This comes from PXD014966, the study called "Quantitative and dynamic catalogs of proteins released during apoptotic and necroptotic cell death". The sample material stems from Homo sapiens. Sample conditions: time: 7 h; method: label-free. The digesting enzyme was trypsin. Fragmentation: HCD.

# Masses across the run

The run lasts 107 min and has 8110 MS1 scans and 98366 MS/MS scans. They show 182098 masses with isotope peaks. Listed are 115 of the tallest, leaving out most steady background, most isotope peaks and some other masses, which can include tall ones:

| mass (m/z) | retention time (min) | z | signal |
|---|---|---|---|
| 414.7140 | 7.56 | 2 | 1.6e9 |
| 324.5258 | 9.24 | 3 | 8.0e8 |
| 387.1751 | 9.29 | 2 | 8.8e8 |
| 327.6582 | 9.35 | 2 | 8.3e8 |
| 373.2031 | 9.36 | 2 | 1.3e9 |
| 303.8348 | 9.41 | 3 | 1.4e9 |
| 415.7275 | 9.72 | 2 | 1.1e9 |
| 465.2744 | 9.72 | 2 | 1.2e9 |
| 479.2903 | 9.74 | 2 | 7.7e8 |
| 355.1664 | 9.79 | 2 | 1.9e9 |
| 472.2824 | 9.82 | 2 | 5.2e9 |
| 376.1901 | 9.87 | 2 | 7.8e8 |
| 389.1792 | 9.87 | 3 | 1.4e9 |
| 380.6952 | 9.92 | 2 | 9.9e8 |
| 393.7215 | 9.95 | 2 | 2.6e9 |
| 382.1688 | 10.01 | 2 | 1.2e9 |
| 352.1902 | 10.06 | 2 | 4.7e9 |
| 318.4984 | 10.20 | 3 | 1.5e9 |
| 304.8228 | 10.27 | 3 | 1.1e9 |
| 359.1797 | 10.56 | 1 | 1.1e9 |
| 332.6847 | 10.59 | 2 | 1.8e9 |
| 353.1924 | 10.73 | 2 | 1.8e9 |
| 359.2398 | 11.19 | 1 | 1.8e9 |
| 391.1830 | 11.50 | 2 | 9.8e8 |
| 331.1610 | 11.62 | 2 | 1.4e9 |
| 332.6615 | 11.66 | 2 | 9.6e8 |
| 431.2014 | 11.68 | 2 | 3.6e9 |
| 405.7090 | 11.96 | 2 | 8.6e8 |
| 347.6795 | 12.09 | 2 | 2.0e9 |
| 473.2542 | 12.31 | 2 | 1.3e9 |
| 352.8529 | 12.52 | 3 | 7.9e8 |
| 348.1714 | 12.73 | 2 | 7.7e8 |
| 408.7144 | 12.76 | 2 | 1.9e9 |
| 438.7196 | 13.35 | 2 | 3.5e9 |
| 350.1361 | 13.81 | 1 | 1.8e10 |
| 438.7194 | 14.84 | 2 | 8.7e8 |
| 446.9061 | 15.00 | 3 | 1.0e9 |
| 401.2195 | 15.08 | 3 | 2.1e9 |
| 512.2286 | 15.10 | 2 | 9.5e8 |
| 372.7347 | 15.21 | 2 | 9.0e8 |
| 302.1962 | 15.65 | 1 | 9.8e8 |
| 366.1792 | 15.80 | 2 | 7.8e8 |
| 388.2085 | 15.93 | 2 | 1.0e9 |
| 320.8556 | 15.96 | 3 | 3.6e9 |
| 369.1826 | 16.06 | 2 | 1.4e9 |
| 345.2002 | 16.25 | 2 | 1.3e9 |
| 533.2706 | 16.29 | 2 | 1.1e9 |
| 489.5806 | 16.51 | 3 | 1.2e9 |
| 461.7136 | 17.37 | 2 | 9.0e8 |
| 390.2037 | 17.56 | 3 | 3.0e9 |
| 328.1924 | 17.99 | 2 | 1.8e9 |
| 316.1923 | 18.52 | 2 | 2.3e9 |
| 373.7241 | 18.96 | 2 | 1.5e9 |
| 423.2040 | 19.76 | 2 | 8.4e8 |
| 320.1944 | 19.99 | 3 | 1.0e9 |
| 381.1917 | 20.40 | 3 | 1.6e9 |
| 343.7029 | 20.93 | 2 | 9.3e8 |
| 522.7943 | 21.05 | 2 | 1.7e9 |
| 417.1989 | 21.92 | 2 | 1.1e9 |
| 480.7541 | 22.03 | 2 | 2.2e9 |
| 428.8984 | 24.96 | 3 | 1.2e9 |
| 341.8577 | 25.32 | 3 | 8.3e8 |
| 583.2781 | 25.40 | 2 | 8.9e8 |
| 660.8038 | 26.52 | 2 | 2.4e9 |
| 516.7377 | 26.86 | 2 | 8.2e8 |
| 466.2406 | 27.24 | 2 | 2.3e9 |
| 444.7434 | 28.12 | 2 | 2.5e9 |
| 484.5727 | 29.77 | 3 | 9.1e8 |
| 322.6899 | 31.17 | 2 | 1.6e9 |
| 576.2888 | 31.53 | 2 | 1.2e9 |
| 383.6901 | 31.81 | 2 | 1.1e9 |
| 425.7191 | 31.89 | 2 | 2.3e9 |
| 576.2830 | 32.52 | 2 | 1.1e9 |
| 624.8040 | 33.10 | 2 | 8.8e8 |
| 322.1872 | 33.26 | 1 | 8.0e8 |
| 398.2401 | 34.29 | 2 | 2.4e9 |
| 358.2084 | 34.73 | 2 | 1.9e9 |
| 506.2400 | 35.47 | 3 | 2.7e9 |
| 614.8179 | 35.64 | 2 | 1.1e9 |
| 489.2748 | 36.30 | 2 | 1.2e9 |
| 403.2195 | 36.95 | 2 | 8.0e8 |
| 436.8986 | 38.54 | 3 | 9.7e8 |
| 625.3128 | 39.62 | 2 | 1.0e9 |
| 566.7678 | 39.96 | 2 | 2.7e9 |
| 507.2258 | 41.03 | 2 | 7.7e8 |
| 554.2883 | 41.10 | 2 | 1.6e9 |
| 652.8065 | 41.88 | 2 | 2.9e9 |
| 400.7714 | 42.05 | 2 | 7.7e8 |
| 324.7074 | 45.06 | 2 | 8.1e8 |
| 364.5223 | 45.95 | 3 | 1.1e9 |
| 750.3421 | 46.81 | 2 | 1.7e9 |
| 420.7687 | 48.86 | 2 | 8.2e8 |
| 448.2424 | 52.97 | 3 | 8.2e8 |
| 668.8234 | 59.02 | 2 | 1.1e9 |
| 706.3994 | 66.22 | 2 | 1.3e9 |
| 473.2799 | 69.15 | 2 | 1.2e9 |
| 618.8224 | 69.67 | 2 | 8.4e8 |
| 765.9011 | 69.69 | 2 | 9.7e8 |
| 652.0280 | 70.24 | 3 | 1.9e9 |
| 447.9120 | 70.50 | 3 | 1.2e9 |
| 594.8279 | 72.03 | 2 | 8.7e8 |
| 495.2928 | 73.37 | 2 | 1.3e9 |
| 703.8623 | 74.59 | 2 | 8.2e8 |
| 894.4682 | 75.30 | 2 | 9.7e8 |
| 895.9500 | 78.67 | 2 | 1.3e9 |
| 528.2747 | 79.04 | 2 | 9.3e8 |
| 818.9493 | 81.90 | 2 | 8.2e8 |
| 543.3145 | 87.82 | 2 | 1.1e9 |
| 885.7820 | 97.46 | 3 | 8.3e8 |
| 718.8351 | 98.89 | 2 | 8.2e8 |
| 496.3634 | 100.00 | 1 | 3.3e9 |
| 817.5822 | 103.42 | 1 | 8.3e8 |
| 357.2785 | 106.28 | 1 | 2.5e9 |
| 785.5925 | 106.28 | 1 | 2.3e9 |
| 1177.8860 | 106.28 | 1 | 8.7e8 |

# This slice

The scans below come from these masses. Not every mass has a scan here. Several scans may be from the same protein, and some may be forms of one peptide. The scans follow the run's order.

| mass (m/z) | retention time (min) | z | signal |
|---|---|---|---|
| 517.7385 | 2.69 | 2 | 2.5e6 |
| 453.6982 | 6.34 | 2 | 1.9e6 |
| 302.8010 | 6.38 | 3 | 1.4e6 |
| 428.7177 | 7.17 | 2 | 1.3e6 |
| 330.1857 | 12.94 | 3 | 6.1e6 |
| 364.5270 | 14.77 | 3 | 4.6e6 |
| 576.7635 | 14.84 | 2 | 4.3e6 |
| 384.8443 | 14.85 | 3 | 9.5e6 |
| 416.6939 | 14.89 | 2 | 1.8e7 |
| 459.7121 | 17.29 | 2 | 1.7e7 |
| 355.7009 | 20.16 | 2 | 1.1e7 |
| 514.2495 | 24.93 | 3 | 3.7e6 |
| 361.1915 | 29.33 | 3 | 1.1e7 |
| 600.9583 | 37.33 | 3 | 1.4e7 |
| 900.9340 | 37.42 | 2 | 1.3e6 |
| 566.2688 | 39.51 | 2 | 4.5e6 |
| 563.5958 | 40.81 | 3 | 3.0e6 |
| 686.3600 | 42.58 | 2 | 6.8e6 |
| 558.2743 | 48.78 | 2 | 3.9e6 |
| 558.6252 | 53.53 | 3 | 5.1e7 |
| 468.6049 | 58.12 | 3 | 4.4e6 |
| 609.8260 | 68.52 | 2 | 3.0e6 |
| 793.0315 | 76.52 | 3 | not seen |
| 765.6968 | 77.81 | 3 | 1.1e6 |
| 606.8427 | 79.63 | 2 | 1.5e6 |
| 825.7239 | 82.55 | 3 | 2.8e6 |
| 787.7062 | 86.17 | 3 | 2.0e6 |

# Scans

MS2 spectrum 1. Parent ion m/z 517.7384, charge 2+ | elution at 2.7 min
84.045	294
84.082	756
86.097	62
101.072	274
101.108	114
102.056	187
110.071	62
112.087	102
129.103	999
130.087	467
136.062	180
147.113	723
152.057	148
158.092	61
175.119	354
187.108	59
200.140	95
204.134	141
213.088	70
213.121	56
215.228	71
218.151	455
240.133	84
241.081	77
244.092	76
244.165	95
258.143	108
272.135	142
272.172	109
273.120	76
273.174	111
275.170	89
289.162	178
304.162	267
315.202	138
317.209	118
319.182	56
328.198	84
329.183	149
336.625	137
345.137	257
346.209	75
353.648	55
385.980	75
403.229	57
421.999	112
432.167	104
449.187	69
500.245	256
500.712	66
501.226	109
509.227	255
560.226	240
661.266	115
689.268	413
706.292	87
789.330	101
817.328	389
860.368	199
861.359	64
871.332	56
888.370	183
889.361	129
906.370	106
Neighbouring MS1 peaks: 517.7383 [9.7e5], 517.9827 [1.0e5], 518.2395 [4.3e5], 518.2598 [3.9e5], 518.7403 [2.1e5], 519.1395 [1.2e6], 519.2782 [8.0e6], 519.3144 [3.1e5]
What each peak is: y1+ at 147.113, y2+ at 218.151, y3+ at 346.209, b2+ at 272.135, b3+ at 432.167, b4+ at 560.226, b5+ at 689.268, b5++ at 345.137, b6+ at 817.328, b7+ at 888.370, y1-H2O+ at 129.103, y1-NH3+ at 130.087, y2-H2O+ at 200.140, y3-H2O+ at 328.198, y3-NH3+ at 329.183, b5-NH3++ at 336.625, b7-NH3+ at 871.332, a6+ at 789.330, a7+ at 860.368, parent-NH3++ at 509.227, imm E-H2O at 84.045, imm K-NH3 at 84.082, imm Q at 101.072, imm K at 101.108, imm E at 102.056, imm R-NH3 at 112.087
Candidates:
1. RDC[+57.0215]QEQAK	99%
Protein: Nucleoprotein TPR (TPR, P12270)

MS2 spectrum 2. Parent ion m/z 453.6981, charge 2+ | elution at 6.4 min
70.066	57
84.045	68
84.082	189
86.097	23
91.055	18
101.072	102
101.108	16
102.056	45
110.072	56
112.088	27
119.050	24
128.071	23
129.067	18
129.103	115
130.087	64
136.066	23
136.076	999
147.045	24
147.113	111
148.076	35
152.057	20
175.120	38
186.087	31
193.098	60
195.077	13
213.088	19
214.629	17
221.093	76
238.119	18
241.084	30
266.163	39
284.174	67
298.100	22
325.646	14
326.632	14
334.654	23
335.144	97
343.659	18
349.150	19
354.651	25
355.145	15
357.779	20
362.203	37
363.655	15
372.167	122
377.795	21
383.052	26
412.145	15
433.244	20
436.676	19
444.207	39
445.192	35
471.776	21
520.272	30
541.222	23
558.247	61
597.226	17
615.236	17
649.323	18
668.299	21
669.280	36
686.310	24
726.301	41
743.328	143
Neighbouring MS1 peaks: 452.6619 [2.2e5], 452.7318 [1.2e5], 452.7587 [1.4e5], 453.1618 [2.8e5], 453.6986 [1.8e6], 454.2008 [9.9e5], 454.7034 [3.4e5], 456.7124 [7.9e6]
What each peak is: y1+ at 147.113, y2+ at 284.174, y3+ at 444.207, y4+ at 558.247, y5+ at 686.310, y5++ at 343.659, y6+ at 743.328, y6++ at 372.167, b2+ at 221.093, b3+ at 349.150, y1-H2O+ at 129.103, y1-NH3+ at 130.087, y2-H2O+ at 266.163, y4-NH3+ at 541.222, y5-NH3+ at 669.280, y5-NH3++ at 335.144, y6-NH3+ at 726.301, y6-NH3++ at 363.655, a2+ at 193.098, parent-NH3++ at 445.192, internal GQ at 186.087, internal C[+57.0215]H at 298.100, imm Q-NH3 at 84.045, imm K-NH3 at 84.082, imm Q at 101.072, imm K at 101.108, imm H at 110.072, imm Y at 136.076
Candidates:
1. YGQNC[+57.0215]HK	99%
Protein: Protein phosphatase 1G (PPM1G, O15355)

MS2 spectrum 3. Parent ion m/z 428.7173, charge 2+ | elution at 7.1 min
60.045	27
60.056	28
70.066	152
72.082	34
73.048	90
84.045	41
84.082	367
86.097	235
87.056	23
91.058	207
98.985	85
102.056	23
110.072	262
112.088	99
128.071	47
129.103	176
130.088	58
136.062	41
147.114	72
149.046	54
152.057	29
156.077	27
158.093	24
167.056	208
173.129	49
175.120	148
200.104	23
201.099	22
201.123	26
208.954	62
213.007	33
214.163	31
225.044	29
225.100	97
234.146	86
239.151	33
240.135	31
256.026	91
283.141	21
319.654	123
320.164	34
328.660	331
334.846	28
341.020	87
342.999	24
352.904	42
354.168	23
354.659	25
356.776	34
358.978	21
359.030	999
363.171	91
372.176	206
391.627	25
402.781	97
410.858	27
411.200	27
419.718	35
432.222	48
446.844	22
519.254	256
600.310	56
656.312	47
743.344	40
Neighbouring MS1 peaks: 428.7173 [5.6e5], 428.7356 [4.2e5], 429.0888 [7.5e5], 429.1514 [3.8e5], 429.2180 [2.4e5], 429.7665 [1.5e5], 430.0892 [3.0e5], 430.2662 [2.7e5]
What each peak is: y1+ at 175.120, y3+ at 432.222, y4+ at 519.254, y5+ at 656.312, y5++ at 328.660, y6+ at 743.344, y6++ at 372.176, b2+ at 201.123, y1-NH3+ at 158.093, y5-H2O++ at 319.654, y6-H2O++ at 363.171, a2+ at 173.129, parent-H2O++ at 419.718, imm S at 60.045, imm E-H2O at 84.045, imm L/I at 86.097, imm E at 102.056, imm H at 110.072, imm R-NH3 at 112.088
Candidates:
1. LSHSQER	98%
Protein: Nucleoprotein TPR (TPR, P12270)

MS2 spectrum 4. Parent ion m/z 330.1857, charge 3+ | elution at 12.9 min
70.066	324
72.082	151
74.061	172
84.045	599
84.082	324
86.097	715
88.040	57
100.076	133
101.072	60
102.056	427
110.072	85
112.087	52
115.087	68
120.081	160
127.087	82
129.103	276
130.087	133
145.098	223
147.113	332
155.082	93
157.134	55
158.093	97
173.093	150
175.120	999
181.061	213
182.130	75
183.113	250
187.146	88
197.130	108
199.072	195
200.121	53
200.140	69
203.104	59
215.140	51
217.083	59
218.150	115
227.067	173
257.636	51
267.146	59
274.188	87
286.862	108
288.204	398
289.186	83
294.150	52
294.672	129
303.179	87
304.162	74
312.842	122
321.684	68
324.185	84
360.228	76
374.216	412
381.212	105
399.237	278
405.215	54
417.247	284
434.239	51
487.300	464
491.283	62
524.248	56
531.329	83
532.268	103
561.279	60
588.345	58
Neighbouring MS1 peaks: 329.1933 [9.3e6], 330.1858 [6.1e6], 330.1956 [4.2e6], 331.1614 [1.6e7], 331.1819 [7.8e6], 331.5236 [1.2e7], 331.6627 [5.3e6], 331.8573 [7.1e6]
What each peak is: y1+ at 147.113, y1++ at 74.061, y4+ at 531.329, y6++ at 381.212, y1-H2O+ at 129.103, y1-NH3+ at 130.087, y5-H2O++ at 321.684, a1+ at 101.072, a2+ at 200.140, parent-H2O+++ at 324.185, imm V at 72.082, imm E-H2O at 84.045, imm K-NH3 at 84.082, imm E at 102.056, imm R-NH3 at 112.087
Candidates:
1. QVTEEVRK	45%
2. none of these	55%
Protein: Nucleoprotein TPR (TPR, P12270), if the peptide is right

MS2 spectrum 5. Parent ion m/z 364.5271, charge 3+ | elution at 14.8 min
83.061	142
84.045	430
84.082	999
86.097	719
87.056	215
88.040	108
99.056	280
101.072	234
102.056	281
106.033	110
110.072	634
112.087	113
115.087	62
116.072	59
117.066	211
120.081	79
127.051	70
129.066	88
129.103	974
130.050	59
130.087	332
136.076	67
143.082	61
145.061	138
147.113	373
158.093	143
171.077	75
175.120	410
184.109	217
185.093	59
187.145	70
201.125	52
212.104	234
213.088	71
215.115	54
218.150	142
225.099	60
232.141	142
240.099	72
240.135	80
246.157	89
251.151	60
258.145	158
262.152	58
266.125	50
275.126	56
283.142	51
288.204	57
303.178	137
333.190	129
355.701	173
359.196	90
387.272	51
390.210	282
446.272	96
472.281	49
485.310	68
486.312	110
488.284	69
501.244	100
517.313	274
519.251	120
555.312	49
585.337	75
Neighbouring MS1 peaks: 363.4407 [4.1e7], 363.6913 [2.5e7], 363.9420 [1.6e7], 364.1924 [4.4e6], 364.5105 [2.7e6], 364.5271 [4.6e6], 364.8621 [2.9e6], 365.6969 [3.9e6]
What each peak is: y1+ at 175.120, y2+ at 232.141, y3+ at 303.178, y4+ at 390.210, y5+ at 519.251, b2+ at 258.145, b3+ at 359.196, b4+ at 472.281, y1-NH3+ at 158.093, y2-NH3+ at 215.115, y5-H2O+ at 501.244, b2-H2O+ at 240.135, b5-H2O+ at 555.312, imm E-H2O at 84.045, imm K-NH3 at 84.082, imm L/I at 86.097, imm E at 102.056, imm R-NH3 at 112.087
Candidates:
1. KETITESAGR	99%
Protein: Calcium load-activated calcium channel (TMCO1, Q9UM00)

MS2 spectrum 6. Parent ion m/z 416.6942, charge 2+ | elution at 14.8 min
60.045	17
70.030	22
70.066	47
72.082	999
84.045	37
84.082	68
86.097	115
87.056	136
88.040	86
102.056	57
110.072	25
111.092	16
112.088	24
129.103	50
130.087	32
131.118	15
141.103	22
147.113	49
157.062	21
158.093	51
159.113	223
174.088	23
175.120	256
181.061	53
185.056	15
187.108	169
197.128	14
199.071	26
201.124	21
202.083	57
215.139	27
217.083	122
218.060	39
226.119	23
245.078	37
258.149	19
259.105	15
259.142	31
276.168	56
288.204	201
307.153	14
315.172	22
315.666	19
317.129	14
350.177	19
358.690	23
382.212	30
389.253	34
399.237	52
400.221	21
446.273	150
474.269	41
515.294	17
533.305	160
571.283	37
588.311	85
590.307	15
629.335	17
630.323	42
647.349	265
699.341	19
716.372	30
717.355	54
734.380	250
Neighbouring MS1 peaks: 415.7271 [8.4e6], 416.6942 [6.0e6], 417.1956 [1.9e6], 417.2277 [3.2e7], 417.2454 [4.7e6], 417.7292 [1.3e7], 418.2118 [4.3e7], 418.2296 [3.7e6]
What each peak is: y1+ at 175.120, y2+ at 288.204, y4+ at 474.269, y5+ at 588.311, y6+ at 717.355, b2+ at 245.078, y1-NH3+ at 158.093, y3-H2O+ at 399.237, y3-NH3+ at 400.221, y5-NH3+ at 571.283, y6-H2O+ at 699.341, y6-H2O++ at 350.177, a1+ at 88.040, a2+ at 217.083, imm E-H2O at 84.045, imm L/I at 86.097, imm N at 87.056, imm E at 102.056, imm R-NH3 at 112.088
Candidates:
1. DENGELR	98%
Protein: Protein phosphatase 1G (PPM1G, O15355)
Likely interfering peptide: VSNSGITR (2+, m/z 417.23): b2+ at 187.108, y2+ at 276.168, y3+ at 389.253, y4+ at 446.273, y5+ at 533.305, y6+ at 647.349, y7+ at 734.380

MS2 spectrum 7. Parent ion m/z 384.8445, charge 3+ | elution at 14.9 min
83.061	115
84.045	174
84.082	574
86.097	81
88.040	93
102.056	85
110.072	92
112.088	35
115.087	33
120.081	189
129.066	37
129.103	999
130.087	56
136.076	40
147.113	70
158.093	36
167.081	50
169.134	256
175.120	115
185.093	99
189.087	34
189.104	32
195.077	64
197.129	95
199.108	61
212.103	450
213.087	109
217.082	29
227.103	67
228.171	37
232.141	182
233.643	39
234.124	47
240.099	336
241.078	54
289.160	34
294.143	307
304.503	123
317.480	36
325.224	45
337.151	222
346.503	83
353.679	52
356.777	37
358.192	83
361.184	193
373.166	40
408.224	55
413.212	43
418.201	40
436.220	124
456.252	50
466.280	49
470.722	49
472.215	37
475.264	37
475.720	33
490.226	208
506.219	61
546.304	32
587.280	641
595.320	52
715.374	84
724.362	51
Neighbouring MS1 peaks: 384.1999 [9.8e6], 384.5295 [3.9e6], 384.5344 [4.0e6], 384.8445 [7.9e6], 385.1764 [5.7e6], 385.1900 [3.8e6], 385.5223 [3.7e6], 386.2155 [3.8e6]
What each peak is: y1+ at 147.113, y3+ at 466.280, y3++ at 233.643, y4+ at 595.320, y5+ at 724.362, y6++ at 413.212, y7++ at 470.722, y8+++ at 346.503, b2+ at 213.087, y1-H2O+ at 129.103, y1-NH3+ at 130.087, y4-H2O++ at 289.160, y5-H2O++ at 353.679, b2-H2O+ at 195.077, a1+ at 88.040, a2+ at 185.093, imm E-H2O at 84.045, imm K-NH3 at 84.082, imm E at 102.056, imm R-NH3 at 112.088, imm Y at 136.076
Candidates:
1. DPDTEEYRK	90%
Protein: Nucleoprotein TPR (TPR, P12270)

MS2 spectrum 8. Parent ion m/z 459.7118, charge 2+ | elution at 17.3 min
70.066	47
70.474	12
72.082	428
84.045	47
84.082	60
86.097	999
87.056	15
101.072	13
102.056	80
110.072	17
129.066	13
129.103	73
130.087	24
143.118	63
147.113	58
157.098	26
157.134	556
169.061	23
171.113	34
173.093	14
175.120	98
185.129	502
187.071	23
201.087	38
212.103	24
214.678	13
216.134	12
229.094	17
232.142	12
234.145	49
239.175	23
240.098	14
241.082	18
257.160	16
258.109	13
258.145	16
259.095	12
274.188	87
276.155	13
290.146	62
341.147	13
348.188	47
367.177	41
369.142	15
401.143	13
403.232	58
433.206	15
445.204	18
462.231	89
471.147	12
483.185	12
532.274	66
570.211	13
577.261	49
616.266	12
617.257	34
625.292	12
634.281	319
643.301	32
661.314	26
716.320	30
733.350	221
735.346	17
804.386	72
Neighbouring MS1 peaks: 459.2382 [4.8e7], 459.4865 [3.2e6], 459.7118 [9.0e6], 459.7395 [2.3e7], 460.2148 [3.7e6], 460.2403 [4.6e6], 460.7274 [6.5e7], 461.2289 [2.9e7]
What each peak is: y1+ at 175.120, y2+ at 290.146, y3+ at 403.232, y4+ at 532.274, y5+ at 661.314, b2+ at 187.071, b3+ at 258.109, y5-H2O+ at 643.301, b2-H2O+ at 169.061, b3-H2O+ at 240.098, b4-H2O+ at 369.142, a1+ at 102.056, imm E-H2O at 84.045, imm L/I at 86.097
Candidates:
1. EGAEEIDR	99%
Protein: Pre-mRNA-splicing factor 38B (PRPF38B, Q5VTL8)

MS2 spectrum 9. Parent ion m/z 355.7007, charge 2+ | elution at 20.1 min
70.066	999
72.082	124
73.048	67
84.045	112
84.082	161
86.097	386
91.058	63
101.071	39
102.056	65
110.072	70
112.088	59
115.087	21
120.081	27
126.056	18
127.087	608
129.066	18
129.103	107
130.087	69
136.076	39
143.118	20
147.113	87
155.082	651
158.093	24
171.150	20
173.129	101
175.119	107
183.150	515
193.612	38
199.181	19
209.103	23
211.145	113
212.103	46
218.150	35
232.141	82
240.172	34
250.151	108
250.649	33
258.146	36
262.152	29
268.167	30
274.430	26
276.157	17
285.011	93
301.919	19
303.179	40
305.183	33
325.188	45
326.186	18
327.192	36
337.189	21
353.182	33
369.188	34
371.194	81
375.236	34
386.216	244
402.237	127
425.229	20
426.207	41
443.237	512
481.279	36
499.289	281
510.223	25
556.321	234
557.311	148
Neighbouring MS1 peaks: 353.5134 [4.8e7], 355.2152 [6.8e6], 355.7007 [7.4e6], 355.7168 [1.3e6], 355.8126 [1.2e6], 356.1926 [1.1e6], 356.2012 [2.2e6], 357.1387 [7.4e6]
What each peak is: y1+ at 175.119, y2+ at 232.141, y4+ at 386.216, y4++ at 193.612, y5+ at 443.237, y6+ at 556.321, y7++ at 327.192, b2+ at 155.082, b3+ at 268.167, b4+ at 325.188, y1-NH3+ at 158.093, y4-NH3+ at 369.188, y5-NH3+ at 426.207, a2+ at 127.087, a3+ at 240.172, internal PL-CO at 183.150, internal PL at 211.145, internal GPG at 212.103, imm P at 70.066, imm L/I at 86.097, imm R-NH3 at 112.088
Candidates:
1. GPLGPGGR	98%
Protein: Cell death regulator Aven (AVEN, Q9NQS1)

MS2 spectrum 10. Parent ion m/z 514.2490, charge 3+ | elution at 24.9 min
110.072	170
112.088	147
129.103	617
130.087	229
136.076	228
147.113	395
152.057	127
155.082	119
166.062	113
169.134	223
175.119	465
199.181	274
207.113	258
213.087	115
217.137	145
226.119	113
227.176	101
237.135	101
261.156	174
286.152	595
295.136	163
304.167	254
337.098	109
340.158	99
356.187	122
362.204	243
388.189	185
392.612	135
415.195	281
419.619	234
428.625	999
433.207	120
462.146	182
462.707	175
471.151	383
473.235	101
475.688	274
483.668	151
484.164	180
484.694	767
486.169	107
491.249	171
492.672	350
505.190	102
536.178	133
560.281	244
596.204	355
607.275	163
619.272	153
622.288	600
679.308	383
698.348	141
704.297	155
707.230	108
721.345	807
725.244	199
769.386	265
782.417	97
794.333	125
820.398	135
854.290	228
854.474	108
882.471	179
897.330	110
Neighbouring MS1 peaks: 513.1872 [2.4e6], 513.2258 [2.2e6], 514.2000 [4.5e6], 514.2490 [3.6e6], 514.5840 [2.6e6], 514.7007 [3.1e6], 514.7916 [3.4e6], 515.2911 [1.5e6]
What each peak is: y1+ at 147.113, y2+ at 261.156, y3+ at 362.204, y4+ at 491.249, y5+ at 622.288, y6+ at 721.345, b5+ at 607.275, b7+ at 820.398, y1-H2O+ at 129.103, y1-NH3+ at 130.087, y4-H2O+ at 473.235, b5-H2O++ at 295.136, b6-NH3+ at 704.297
Candidates:
1. KTETM[+15.9949]NVVMETNK	99%
Protein: Nucleoprotein TPR (TPR, P12270)

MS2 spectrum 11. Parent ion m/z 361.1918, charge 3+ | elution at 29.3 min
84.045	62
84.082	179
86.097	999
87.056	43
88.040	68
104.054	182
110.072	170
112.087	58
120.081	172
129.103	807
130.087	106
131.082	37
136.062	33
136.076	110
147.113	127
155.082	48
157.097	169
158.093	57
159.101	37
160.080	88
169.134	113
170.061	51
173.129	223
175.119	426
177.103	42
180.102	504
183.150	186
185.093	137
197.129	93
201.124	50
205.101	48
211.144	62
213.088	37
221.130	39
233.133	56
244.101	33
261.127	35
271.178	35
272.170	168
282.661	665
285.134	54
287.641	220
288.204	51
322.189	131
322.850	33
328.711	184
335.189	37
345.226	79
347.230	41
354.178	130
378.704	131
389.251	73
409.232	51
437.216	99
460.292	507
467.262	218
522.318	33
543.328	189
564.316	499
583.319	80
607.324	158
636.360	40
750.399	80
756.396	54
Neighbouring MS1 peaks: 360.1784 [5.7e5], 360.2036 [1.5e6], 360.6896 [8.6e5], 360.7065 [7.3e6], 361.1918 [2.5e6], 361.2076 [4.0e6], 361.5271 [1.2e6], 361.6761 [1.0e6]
What each peak is: y1+ at 147.113, y3+ at 347.230, y6++ at 335.189, y7+ at 756.396, y7++ at 378.704, y9+++ at 322.850, b2+ at 213.088, y1-H2O+ at 129.103, y1-NH3+ at 130.087, y4-NH3+ at 467.262, a1+ at 88.040, a2+ at 185.093, imm K-NH3 at 84.082, imm L/I at 86.097, imm N at 87.056, imm H at 110.072
Candidates:
1. DPLSANHSLK	60%
2. none of these	40%
Protein: Serine/threonine-protein kinase PAK 2 (PAK2, Q13177), if the peptide is right

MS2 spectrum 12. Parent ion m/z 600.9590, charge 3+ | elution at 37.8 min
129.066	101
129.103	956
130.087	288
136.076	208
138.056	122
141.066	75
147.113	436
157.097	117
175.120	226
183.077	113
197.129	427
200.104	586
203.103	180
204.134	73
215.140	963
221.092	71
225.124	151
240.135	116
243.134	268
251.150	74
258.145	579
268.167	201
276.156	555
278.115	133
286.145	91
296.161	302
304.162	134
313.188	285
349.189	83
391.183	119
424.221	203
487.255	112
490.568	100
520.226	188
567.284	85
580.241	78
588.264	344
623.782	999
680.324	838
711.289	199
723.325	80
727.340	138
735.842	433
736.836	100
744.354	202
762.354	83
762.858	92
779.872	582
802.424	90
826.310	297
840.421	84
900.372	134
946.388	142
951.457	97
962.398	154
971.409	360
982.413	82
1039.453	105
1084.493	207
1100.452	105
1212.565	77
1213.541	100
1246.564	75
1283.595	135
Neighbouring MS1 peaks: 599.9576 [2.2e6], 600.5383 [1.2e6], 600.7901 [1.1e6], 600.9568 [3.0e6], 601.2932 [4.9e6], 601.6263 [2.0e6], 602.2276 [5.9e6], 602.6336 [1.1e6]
What each peak is: y1+ at 147.113, y2+ at 276.156, y3+ at 391.183, y4+ at 520.226, y8+ at 962.398, y10++ at 588.264, y11+ at 1246.564, y11++ at 623.782, y12++ at 680.324, y13++ at 744.354, y14++ at 779.872, b2+ at 243.134, y1-H2O+ at 129.103, y1-NH3+ at 130.087, y2-H2O+ at 258.145, y13-NH3++ at 735.842, b2-H2O+ at 225.124, b3-H2O+ at 296.161, b4-H2O+ at 424.221, a2+ at 215.140, internal AG at 129.066, internal AQ at 200.104, internal LAQ at 313.188
Candidates:
1. ELAQIAGRPTEDEDEK	99%
Protein: Protein phosphatase 1G (PPM1G, O15355)

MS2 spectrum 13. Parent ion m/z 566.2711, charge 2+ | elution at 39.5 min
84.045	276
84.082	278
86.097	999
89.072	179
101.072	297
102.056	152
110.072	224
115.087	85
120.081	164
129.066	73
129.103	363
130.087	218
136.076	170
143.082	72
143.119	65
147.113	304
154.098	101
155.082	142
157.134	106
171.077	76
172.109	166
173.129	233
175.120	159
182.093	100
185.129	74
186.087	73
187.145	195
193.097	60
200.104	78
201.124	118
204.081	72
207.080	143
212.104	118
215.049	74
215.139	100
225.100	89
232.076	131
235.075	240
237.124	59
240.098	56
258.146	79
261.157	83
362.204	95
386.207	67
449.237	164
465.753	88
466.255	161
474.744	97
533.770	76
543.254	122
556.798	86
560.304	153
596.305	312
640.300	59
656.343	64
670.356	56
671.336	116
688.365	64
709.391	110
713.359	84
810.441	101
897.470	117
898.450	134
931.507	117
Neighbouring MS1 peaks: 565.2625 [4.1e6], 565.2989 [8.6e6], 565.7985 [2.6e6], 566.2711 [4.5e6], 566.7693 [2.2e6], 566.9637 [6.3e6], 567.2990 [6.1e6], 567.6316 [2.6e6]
What each peak is: y1+ at 147.113, y3+ at 261.157, y4+ at 362.204, y5+ at 449.237, y6+ at 596.305, y7+ at 709.391, y8+ at 810.441, y9+ at 897.470, b2+ at 235.075, y1-H2O+ at 129.103, y1-NH3+ at 130.087, b2-CH4SO+ at 171.077, a2+ at 207.080, imm K-NH3 at 84.082, imm L/I at 86.097, imm F at 120.081
Candidates:
1. M[+15.9949]SSTIFSTGGK	99%
Protein: Serine/threonine-protein kinase PAK 2 (PAK2, Q13177)
Likely interfering peptide: QREELGQGLQGVEQK (3+, m/z 566.96): b4+ at 543.254, y5+ at 560.304, b5+ at 656.343, y6+ at 688.365, b6+ at 713.359

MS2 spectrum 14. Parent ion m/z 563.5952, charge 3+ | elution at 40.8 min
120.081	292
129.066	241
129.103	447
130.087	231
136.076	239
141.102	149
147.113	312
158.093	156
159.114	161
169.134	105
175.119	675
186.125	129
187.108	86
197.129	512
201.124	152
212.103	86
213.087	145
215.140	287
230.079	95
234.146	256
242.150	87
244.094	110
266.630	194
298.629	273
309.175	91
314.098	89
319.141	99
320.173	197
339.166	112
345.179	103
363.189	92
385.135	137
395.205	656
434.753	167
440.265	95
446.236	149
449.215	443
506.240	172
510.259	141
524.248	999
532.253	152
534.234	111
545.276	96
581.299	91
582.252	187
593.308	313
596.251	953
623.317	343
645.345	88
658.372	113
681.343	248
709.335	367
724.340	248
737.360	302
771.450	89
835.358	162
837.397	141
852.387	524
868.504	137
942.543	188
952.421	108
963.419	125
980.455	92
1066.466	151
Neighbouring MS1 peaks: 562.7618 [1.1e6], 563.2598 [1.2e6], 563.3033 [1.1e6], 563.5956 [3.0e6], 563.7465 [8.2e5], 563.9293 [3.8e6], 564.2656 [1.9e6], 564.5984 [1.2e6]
What each peak is: y1+ at 175.119, y3+ at 395.205, y4+ at 524.248, y5+ at 623.317, y6+ at 737.360, y7+ at 852.387, y8+ at 980.455, b2+ at 320.173, b3+ at 449.215, b4+ at 596.251, b4++ at 298.629, b5+ at 709.335, b6+ at 837.397, b7+ at 952.421, b8+ at 1066.466, y1-NH3+ at 158.093, y4-H2O+ at 506.240, y7-NH3+ at 835.358, y8-NH3+ at 963.419, b4-CH4SO+ at 532.253, a5+ at 681.343, internal DN at 230.079, internal LQ at 242.150, internal QD at 244.094, imm Y at 136.076
Candidates:
1. RYEM[+15.9949]LQDNVEGYR	99%
Protein: Nucleoprotein TPR (TPR, P12270)

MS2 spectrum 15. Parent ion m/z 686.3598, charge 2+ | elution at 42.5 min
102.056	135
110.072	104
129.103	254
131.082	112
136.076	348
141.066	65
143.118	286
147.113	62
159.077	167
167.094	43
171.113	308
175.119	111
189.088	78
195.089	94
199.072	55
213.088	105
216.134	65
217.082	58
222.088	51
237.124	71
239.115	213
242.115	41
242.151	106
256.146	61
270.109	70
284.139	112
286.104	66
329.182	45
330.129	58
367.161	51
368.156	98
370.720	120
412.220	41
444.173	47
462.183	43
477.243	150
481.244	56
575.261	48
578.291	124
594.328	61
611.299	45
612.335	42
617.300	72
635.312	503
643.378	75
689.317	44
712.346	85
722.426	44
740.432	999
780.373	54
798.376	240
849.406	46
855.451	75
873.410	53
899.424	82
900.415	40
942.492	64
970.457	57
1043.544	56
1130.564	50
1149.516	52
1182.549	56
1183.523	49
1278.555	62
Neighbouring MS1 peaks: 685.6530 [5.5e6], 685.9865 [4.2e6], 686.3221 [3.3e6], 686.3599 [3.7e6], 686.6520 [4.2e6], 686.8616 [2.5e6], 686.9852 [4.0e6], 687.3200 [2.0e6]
What each peak is: y1+ at 147.113, y6+ at 643.378, y7+ at 740.432, y7++ at 370.720, y8+ at 855.451, y9+ at 942.492, y10+ at 1043.544, y11+ at 1130.564, b2+ at 171.113, b3+ at 242.151, b4+ at 329.182, y1-H2O+ at 129.103, y7-H2O+ at 722.426, b5-H2O+ at 412.220, a2+ at 143.118, internal PPTAN at 481.244, internal PPTANI at 594.328
Candidates:
1. GIASTSDPPTANIK	99%
Protein: Nucleoprotein TPR (TPR, P12270)

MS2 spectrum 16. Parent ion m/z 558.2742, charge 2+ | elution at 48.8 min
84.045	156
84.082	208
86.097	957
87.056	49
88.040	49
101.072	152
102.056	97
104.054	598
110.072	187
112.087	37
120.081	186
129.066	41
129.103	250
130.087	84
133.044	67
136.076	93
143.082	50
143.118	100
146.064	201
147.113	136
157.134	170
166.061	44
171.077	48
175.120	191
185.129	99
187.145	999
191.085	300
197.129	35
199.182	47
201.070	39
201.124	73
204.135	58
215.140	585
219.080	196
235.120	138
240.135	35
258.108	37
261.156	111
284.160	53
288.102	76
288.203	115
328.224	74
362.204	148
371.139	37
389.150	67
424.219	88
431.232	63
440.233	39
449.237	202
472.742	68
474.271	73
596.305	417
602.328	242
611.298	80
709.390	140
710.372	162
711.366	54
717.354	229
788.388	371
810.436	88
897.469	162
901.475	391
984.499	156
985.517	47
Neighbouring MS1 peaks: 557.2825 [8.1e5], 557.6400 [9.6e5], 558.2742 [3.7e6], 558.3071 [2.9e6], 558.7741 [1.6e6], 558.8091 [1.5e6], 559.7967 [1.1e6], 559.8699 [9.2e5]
Against scan 13, this peptide measures about 15.99 Da lighter. The peaks in common include scan 13's y1+, y3+, y4+, y5+, y6+, y7+, y8+ and y9+. Moved by the same mass: that scan's b2+ to 219.080.
What each peak is: y1+ at 147.113, y2+ at 204.135, y3+ at 261.156, y4+ at 362.204, y5+ at 449.237, y6+ at 596.305, y7+ at 709.390, y8+ at 810.436, y9+ at 897.469, y10+ at 984.499, b2+ at 219.080, y1-H2O+ at 129.103, y1-NH3+ at 130.087, y9-H2O++ at 440.233, b2-H2O+ at 201.070, b3-H2O+ at 288.102, b4-H2O+ at 389.150, a2+ at 191.085, imm K-NH3 at 84.082, imm L/I at 86.097, imm M at 104.054, imm F at 120.081
Candidates:
1. MSSTIFSTGGK	99%
Protein: Serine/threonine-protein kinase PAK 2 (PAK2, Q13177)
Likely interfering peptide: TLLADQGEIR (2+, m/z 558.31): y1+ at 175.120, b2+ at 215.140, y2+ at 288.203, b3+ at 328.224, y4+ at 474.271, y5+ at 602.328, y6+ at 717.354, y7+ at 788.388, y8+ at 901.475

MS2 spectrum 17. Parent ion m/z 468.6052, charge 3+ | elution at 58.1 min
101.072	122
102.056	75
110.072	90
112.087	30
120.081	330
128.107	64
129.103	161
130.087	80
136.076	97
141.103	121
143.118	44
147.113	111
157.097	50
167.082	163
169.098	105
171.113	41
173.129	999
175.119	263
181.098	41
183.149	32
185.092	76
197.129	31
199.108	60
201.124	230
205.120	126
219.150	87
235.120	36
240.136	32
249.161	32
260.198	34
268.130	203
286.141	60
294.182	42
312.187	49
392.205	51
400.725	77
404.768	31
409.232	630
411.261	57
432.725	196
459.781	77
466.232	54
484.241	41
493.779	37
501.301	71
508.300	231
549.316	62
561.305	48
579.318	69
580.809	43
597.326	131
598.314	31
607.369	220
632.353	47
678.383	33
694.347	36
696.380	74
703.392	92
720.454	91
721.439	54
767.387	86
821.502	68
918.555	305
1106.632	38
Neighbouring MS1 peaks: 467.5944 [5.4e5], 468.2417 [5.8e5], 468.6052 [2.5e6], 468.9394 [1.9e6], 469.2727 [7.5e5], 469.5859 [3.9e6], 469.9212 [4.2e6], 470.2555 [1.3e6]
What each peak is: y1+ at 175.119, y3+ at 409.232, y3++ at 205.120, y4+ at 508.300, y5+ at 607.369, y6+ at 720.454, y7+ at 821.502, y8+ at 918.555, y8++ at 459.781, y10+ at 1106.632, b2+ at 201.124, y3-NH3+ at 392.205, y9-H2O++ at 501.301, a2+ at 173.129, internal PS-CO at 157.097, internal PS-H2O at 167.082, internal TP-CO at 171.113, internal TP-H2O at 181.098, internal PS at 185.092, internal VP at 197.129, internal TP at 199.108, internal PH at 235.120, internal PST-H2O at 268.130, internal PST at 286.141, internal PTLV at 411.261, internal PSTPT at 484.241, internal PSTPTL at 597.326, imm H at 110.072, imm R-NH3 at 112.087
Candidates:
1. TVPSTPTLVVPHR	99%
Protein: Nucleoprotein TPR (TPR, P12270)

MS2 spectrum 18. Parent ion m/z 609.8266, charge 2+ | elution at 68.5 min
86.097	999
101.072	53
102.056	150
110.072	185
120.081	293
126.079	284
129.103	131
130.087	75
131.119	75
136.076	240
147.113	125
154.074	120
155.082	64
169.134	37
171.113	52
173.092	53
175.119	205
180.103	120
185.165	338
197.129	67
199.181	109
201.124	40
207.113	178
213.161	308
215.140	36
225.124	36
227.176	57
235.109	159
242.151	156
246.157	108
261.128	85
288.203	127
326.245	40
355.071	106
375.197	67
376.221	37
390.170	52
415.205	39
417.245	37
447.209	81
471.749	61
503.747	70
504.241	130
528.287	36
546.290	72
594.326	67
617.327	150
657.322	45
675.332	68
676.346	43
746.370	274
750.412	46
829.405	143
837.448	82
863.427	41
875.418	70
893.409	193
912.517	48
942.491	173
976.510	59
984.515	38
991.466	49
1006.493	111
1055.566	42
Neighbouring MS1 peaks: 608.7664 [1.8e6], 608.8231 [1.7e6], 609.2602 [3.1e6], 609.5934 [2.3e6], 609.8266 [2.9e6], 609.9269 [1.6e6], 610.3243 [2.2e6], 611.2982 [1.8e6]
What each peak is: y1+ at 175.119, y2+ at 246.157, y3+ at 375.197, y4+ at 504.241, y5+ at 617.327, y6+ at 746.370, y7+ at 893.409, y7++ at 447.209, y8+ at 1006.493, y8++ at 503.747, b2+ at 213.161, b3+ at 326.245, y7-CH4SO+ at 829.405, y7-CH4SO++ at 415.205, y8-CH4SO+ at 942.491, y8-CH4SO++ at 471.749, a2+ at 185.165, internal LL-CO at 199.181, internal LL at 227.176, internal LM[+15.9949] at 261.128, internal LM[+15.9949]E at 390.170, imm L/I at 86.097, imm E at 102.056
Candidates:
1. VLLM[+15.9949]ELEEAR	99%
Protein: Nucleoprotein TPR (TPR, P12270)

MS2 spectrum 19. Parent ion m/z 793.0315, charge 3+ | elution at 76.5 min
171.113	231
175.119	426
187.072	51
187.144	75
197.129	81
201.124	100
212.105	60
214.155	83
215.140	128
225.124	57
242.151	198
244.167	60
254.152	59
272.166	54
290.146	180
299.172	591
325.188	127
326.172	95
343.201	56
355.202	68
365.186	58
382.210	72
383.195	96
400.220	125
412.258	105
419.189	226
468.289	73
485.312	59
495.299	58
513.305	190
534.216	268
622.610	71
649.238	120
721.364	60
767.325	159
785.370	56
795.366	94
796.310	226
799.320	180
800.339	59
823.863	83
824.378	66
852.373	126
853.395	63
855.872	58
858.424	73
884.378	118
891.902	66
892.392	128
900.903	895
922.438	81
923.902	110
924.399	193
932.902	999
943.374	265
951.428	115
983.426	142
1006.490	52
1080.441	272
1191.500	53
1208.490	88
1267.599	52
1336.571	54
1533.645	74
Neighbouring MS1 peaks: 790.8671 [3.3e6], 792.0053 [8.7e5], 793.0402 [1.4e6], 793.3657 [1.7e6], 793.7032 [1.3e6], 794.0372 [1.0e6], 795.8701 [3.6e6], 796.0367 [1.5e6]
What each peak is: y1+ at 175.119, y2+ at 290.146, y3+ at 419.189, y4+ at 534.216, y5+ at 649.238, y6+ at 796.310, y7+ at 943.374, y8+ at 1080.441, y9+ at 1208.490, y10+ at 1336.571, y13++ at 799.320, y14++ at 855.872, y15++ at 884.378, y16++ at 932.902, y17++ at 983.426, b2+ at 171.113, b3+ at 299.172, b4+ at 412.258, b5+ at 513.305, b17++ at 922.438, y13-CH4SO+ at 1533.645, y13-CH4SO++ at 767.325, y14-CH4SO++ at 823.863, y15-CH4SO++ at 852.373, y16-CH4SO++ at 900.903, y16-H2O++ at 923.902, y16-NH3++ at 924.399, y17-CH4SO++ at 951.428, b5-H2O+ at 495.299, a5+ at 485.312, internal LT-CO at 187.144, internal LT-H2O at 197.129, internal LQ-CO at 214.155, internal LT at 215.140, internal LQ at 242.151, internal PGIG at 325.188, internal QLT at 343.201, internal PGIGG at 382.210
Candidates:
1. GLQLTPGIGGM[+15.9949]QQHFFDDEDR	99%
Protein: Nucleoprotein TPR (TPR, P12270)

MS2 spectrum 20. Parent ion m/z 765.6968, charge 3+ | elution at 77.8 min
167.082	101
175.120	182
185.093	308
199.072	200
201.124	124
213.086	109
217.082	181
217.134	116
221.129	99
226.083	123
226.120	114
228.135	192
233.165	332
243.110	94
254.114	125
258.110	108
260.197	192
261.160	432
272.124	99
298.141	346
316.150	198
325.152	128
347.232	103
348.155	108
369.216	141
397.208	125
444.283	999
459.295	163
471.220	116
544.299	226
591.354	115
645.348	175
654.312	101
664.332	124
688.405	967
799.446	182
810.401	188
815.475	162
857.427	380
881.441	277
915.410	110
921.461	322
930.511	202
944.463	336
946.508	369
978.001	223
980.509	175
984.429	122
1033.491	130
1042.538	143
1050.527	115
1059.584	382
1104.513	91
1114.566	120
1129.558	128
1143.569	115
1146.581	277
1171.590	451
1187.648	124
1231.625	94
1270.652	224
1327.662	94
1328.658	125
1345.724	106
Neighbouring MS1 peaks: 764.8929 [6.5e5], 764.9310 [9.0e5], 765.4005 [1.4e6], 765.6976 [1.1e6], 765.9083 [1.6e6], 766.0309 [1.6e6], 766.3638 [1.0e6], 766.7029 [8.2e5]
What each peak is: y2+ at 260.197, y3+ at 347.232, y4+ at 444.283, y5+ at 591.354, y6+ at 688.405, y8+ at 930.511, y10+ at 1146.581, b2+ at 217.082, b3+ at 316.150, b8+ at 915.410, y7-NH3+ at 799.446, y10-NH3+ at 1129.558, b2-H2O+ at 199.072, b3-H2O+ at 298.141, b4-H2O+ at 397.208, b6-H2O+ at 654.312, b9-H2O+ at 984.429
Candidates:
1. ESVVQEENSFSENQPFPSLK	99%
Protein: Glycerophosphocholine phosphodiesterase GPCPD1 (GPCPD1, Q9NPB8)
Likely interfering peptide: SPSAQLMEQVAQLK (2+, m/z 765.40): b2+ at 185.093, b3+ at 272.124, y4+ at 459.295, b5+ at 471.220, y8+ at 946.508, y9+ at 1059.584, y10+ at 1187.648, y12+ at 1345.724

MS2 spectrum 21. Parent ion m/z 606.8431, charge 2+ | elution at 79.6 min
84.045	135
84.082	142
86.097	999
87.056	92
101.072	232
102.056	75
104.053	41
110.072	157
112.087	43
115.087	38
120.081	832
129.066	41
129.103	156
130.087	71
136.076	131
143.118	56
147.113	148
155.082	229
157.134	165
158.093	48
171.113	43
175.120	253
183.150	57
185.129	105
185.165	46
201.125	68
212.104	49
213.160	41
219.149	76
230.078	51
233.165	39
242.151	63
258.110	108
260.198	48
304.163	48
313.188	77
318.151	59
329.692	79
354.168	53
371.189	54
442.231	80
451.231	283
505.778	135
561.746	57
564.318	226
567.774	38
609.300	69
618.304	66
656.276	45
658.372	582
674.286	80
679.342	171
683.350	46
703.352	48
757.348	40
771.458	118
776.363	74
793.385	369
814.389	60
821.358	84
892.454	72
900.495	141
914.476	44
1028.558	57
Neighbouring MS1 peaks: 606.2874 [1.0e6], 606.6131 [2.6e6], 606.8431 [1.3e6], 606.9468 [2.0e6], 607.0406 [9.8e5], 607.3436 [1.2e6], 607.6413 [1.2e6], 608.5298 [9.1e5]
What each peak is: y1+ at 175.120, y5+ at 658.372, y5++ at 329.692, y6+ at 771.458, y7+ at 900.495, y8+ at 1028.558, b2+ at 185.129, b3+ at 313.188, b4+ at 442.231, y1-NH3+ at 158.093, y8-H2O++ at 505.778, a2+ at 157.134, imm E-H2O at 84.045, imm L/I at 86.097, imm Q at 101.072, imm E at 102.056, imm R-NH3 at 112.087
Candidates:
1. ALQELPLC[+57.0215]LR	99%
Protein: Cell death regulator Aven (AVEN, Q9NQS1)

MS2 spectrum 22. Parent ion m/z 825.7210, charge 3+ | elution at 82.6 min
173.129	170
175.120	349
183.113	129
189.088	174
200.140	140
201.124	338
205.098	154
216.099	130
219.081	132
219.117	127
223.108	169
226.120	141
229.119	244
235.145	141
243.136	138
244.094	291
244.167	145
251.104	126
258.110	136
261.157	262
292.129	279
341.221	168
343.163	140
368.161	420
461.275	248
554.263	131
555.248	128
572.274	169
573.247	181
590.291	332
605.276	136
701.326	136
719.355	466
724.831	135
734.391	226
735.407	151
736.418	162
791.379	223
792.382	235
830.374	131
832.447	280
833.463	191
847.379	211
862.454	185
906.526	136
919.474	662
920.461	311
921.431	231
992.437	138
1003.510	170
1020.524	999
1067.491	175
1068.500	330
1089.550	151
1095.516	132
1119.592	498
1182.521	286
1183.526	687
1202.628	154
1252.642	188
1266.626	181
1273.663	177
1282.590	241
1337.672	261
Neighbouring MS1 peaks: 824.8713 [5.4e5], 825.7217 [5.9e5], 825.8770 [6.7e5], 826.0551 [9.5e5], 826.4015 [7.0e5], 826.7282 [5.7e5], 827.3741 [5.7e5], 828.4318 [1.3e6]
What each peak is: y2+ at 261.157, y4+ at 461.275, y6+ at 719.355, y7+ at 832.447, y8+ at 919.474, y9+ at 1020.524, y10+ at 1119.592, y11+ at 1266.626, y12+ at 1337.672, b2+ at 189.088, b8+ at 847.379, y9-NH3+ at 1003.510, y11-CH4SO+ at 1202.628, y12-CH4SO+ at 1273.663, b6-H2O+ at 572.274, b6-NH3+ at 573.247, b9-H2O+ at 992.437, internal NVE at 343.163
Candidates:
1. TSTSNVEQYQAM[+15.9949]VTSLEESLNK	99%
Protein: Nucleoprotein TPR (TPR, P12270)
Likely interfering peptide: FGYVDFESAEDLEK (2+, m/z 824.87): b2+ at 205.098, b3+ at 368.161, y7+ at 791.379, y9+ at 1067.491, y10+ at 1182.521

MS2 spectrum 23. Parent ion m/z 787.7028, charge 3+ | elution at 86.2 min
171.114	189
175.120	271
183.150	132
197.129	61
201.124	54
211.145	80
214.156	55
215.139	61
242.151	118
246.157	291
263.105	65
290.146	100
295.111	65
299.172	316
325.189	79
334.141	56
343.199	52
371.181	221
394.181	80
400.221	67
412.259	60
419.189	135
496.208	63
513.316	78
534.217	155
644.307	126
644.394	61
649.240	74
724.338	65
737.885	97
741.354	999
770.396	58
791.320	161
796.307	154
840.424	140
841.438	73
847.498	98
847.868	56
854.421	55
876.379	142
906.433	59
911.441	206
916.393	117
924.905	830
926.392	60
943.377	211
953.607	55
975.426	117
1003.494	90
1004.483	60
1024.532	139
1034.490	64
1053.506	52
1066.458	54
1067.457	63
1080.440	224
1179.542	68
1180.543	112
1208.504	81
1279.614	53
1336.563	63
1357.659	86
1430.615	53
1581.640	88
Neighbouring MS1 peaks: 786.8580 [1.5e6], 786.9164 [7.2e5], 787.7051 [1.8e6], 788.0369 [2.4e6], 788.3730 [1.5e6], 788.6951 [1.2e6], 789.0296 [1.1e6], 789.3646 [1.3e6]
Relative to scan 19, this peptide measures about 15.99 Da lighter. Shared peaks include scan 19's y3+, y4+, y5+, y6+, y7+, y8+, y9+ and y10+. Moved by the same mass, divided by the ion's charge: scan 19's y13++ to 791.320, y14++ to 847.868, y15++ to 876.379, y16++ to 924.905, y17++ to 975.426.
What each peak is: y1+ at 175.120, y2+ at 290.146, y3+ at 419.189, y4+ at 534.217, y5+ at 649.240, y6+ at 796.307, y7+ at 943.377, y8+ at 1080.440, y9+ at 1208.504, y10+ at 1336.563, y13+ at 1581.640, y13++ at 791.320, y14++ at 847.868, y15++ at 876.379, y16++ at 924.905, y17++ at 975.426, b2+ at 171.114, b3+ at 299.172, b4+ at 412.259, y16-NH3++ at 916.393, internal LT-H2O at 197.129, internal LQ-CO at 214.156, internal LT at 215.139, internal LQ at 242.151, internal FD at 263.105, internal PGIG at 325.189, internal QLT at 343.199
Candidates:
1. GLQLTPGIGGMQQHFFDDEDR	99%
Protein: Nucleoprotein TPR (TPR, P12270)

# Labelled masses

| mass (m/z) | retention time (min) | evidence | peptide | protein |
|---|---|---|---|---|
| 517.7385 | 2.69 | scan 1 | RDC[+57.0215]QEQAK | TPR |
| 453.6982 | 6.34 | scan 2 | YGQNC[+57.0215]HK | PPM1G |
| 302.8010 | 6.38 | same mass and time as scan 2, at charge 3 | YGQNC[+57.0215]HK | PPM1G |
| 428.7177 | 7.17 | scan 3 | LSHSQER | TPR |
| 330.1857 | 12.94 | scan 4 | QVTEEVRK (only a guess) | TPR, if the peptide is right |
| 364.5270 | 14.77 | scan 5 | KETITESAGR | TMCO1 |
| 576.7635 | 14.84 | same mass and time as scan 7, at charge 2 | DPDTEEYRK | TPR |
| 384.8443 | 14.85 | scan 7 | DPDTEEYRK | TPR |
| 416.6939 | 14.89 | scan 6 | DENGELR | PPM1G |
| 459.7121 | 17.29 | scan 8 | EGAEEIDR | PRPF38B |
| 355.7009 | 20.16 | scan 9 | GPLGPGGR | AVEN |
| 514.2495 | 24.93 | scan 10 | KTETM[+15.9949]NVVMETNK | TPR |
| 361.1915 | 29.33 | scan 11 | DPLSANHSLK (uncertain) | PAK2, if the peptide is right |
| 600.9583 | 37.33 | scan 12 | ELAQIAGRPTEDEDEK | PPM1G |
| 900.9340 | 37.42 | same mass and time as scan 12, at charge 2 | ELAQIAGRPTEDEDEK | PPM1G |
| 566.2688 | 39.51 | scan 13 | M[+15.9949]SSTIFSTGGK | PAK2 |
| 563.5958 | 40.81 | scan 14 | RYEM[+15.9949]LQDNVEGYR | TPR |
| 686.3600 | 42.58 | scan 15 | GIASTSDPPTANIK | TPR |
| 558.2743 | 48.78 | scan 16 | MSSTIFSTGGK | PAK2 |
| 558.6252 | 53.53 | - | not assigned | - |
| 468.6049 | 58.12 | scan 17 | TVPSTPTLVVPHR | TPR |
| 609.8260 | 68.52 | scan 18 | VLLM[+15.9949]ELEEAR | TPR |
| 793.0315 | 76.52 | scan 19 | GLQLTPGIGGM[+15.9949]QQHFFDDEDR | TPR |
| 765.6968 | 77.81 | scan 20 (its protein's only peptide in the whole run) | ESVVQEENSFSENQPFPSLK | GPCPD1 (rests on one peptide) |
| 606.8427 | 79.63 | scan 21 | ALQELPLC[+57.0215]LR | AVEN |
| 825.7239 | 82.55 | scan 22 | TSTSNVEQYQAM[+15.9949]VTSLEESLNK | TPR |
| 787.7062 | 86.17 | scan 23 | GLQLTPGIGGMQQHFFDDEDR | TPR |

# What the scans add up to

- Scans 1, 3, 7, 10, 14, 15, 17, 18, 19, 22 and 23: 10 peptides of Nucleoprotein TPR (TPR, P12270). These scans cover residues 61-67, 502-511, 724-736, 957-978, 1066-1073, 1265-1277, 1348-1356, 1657-1670 and 2112-2145 of its 2363 residues. Scan 4 may belong here too.
- Scans 2, 6 and 12: 3 peptides of Protein phosphatase 1G (PPM1G, O15355). These scans cover residues 113-128, 160-166 and 464-470 of its 546 residues.
- Scans 9 and 21: 2 peptides of Cell death regulator Aven (AVEN, Q9NQS1). These scans cover residues 186-195 and 231-238 of its 362 residues.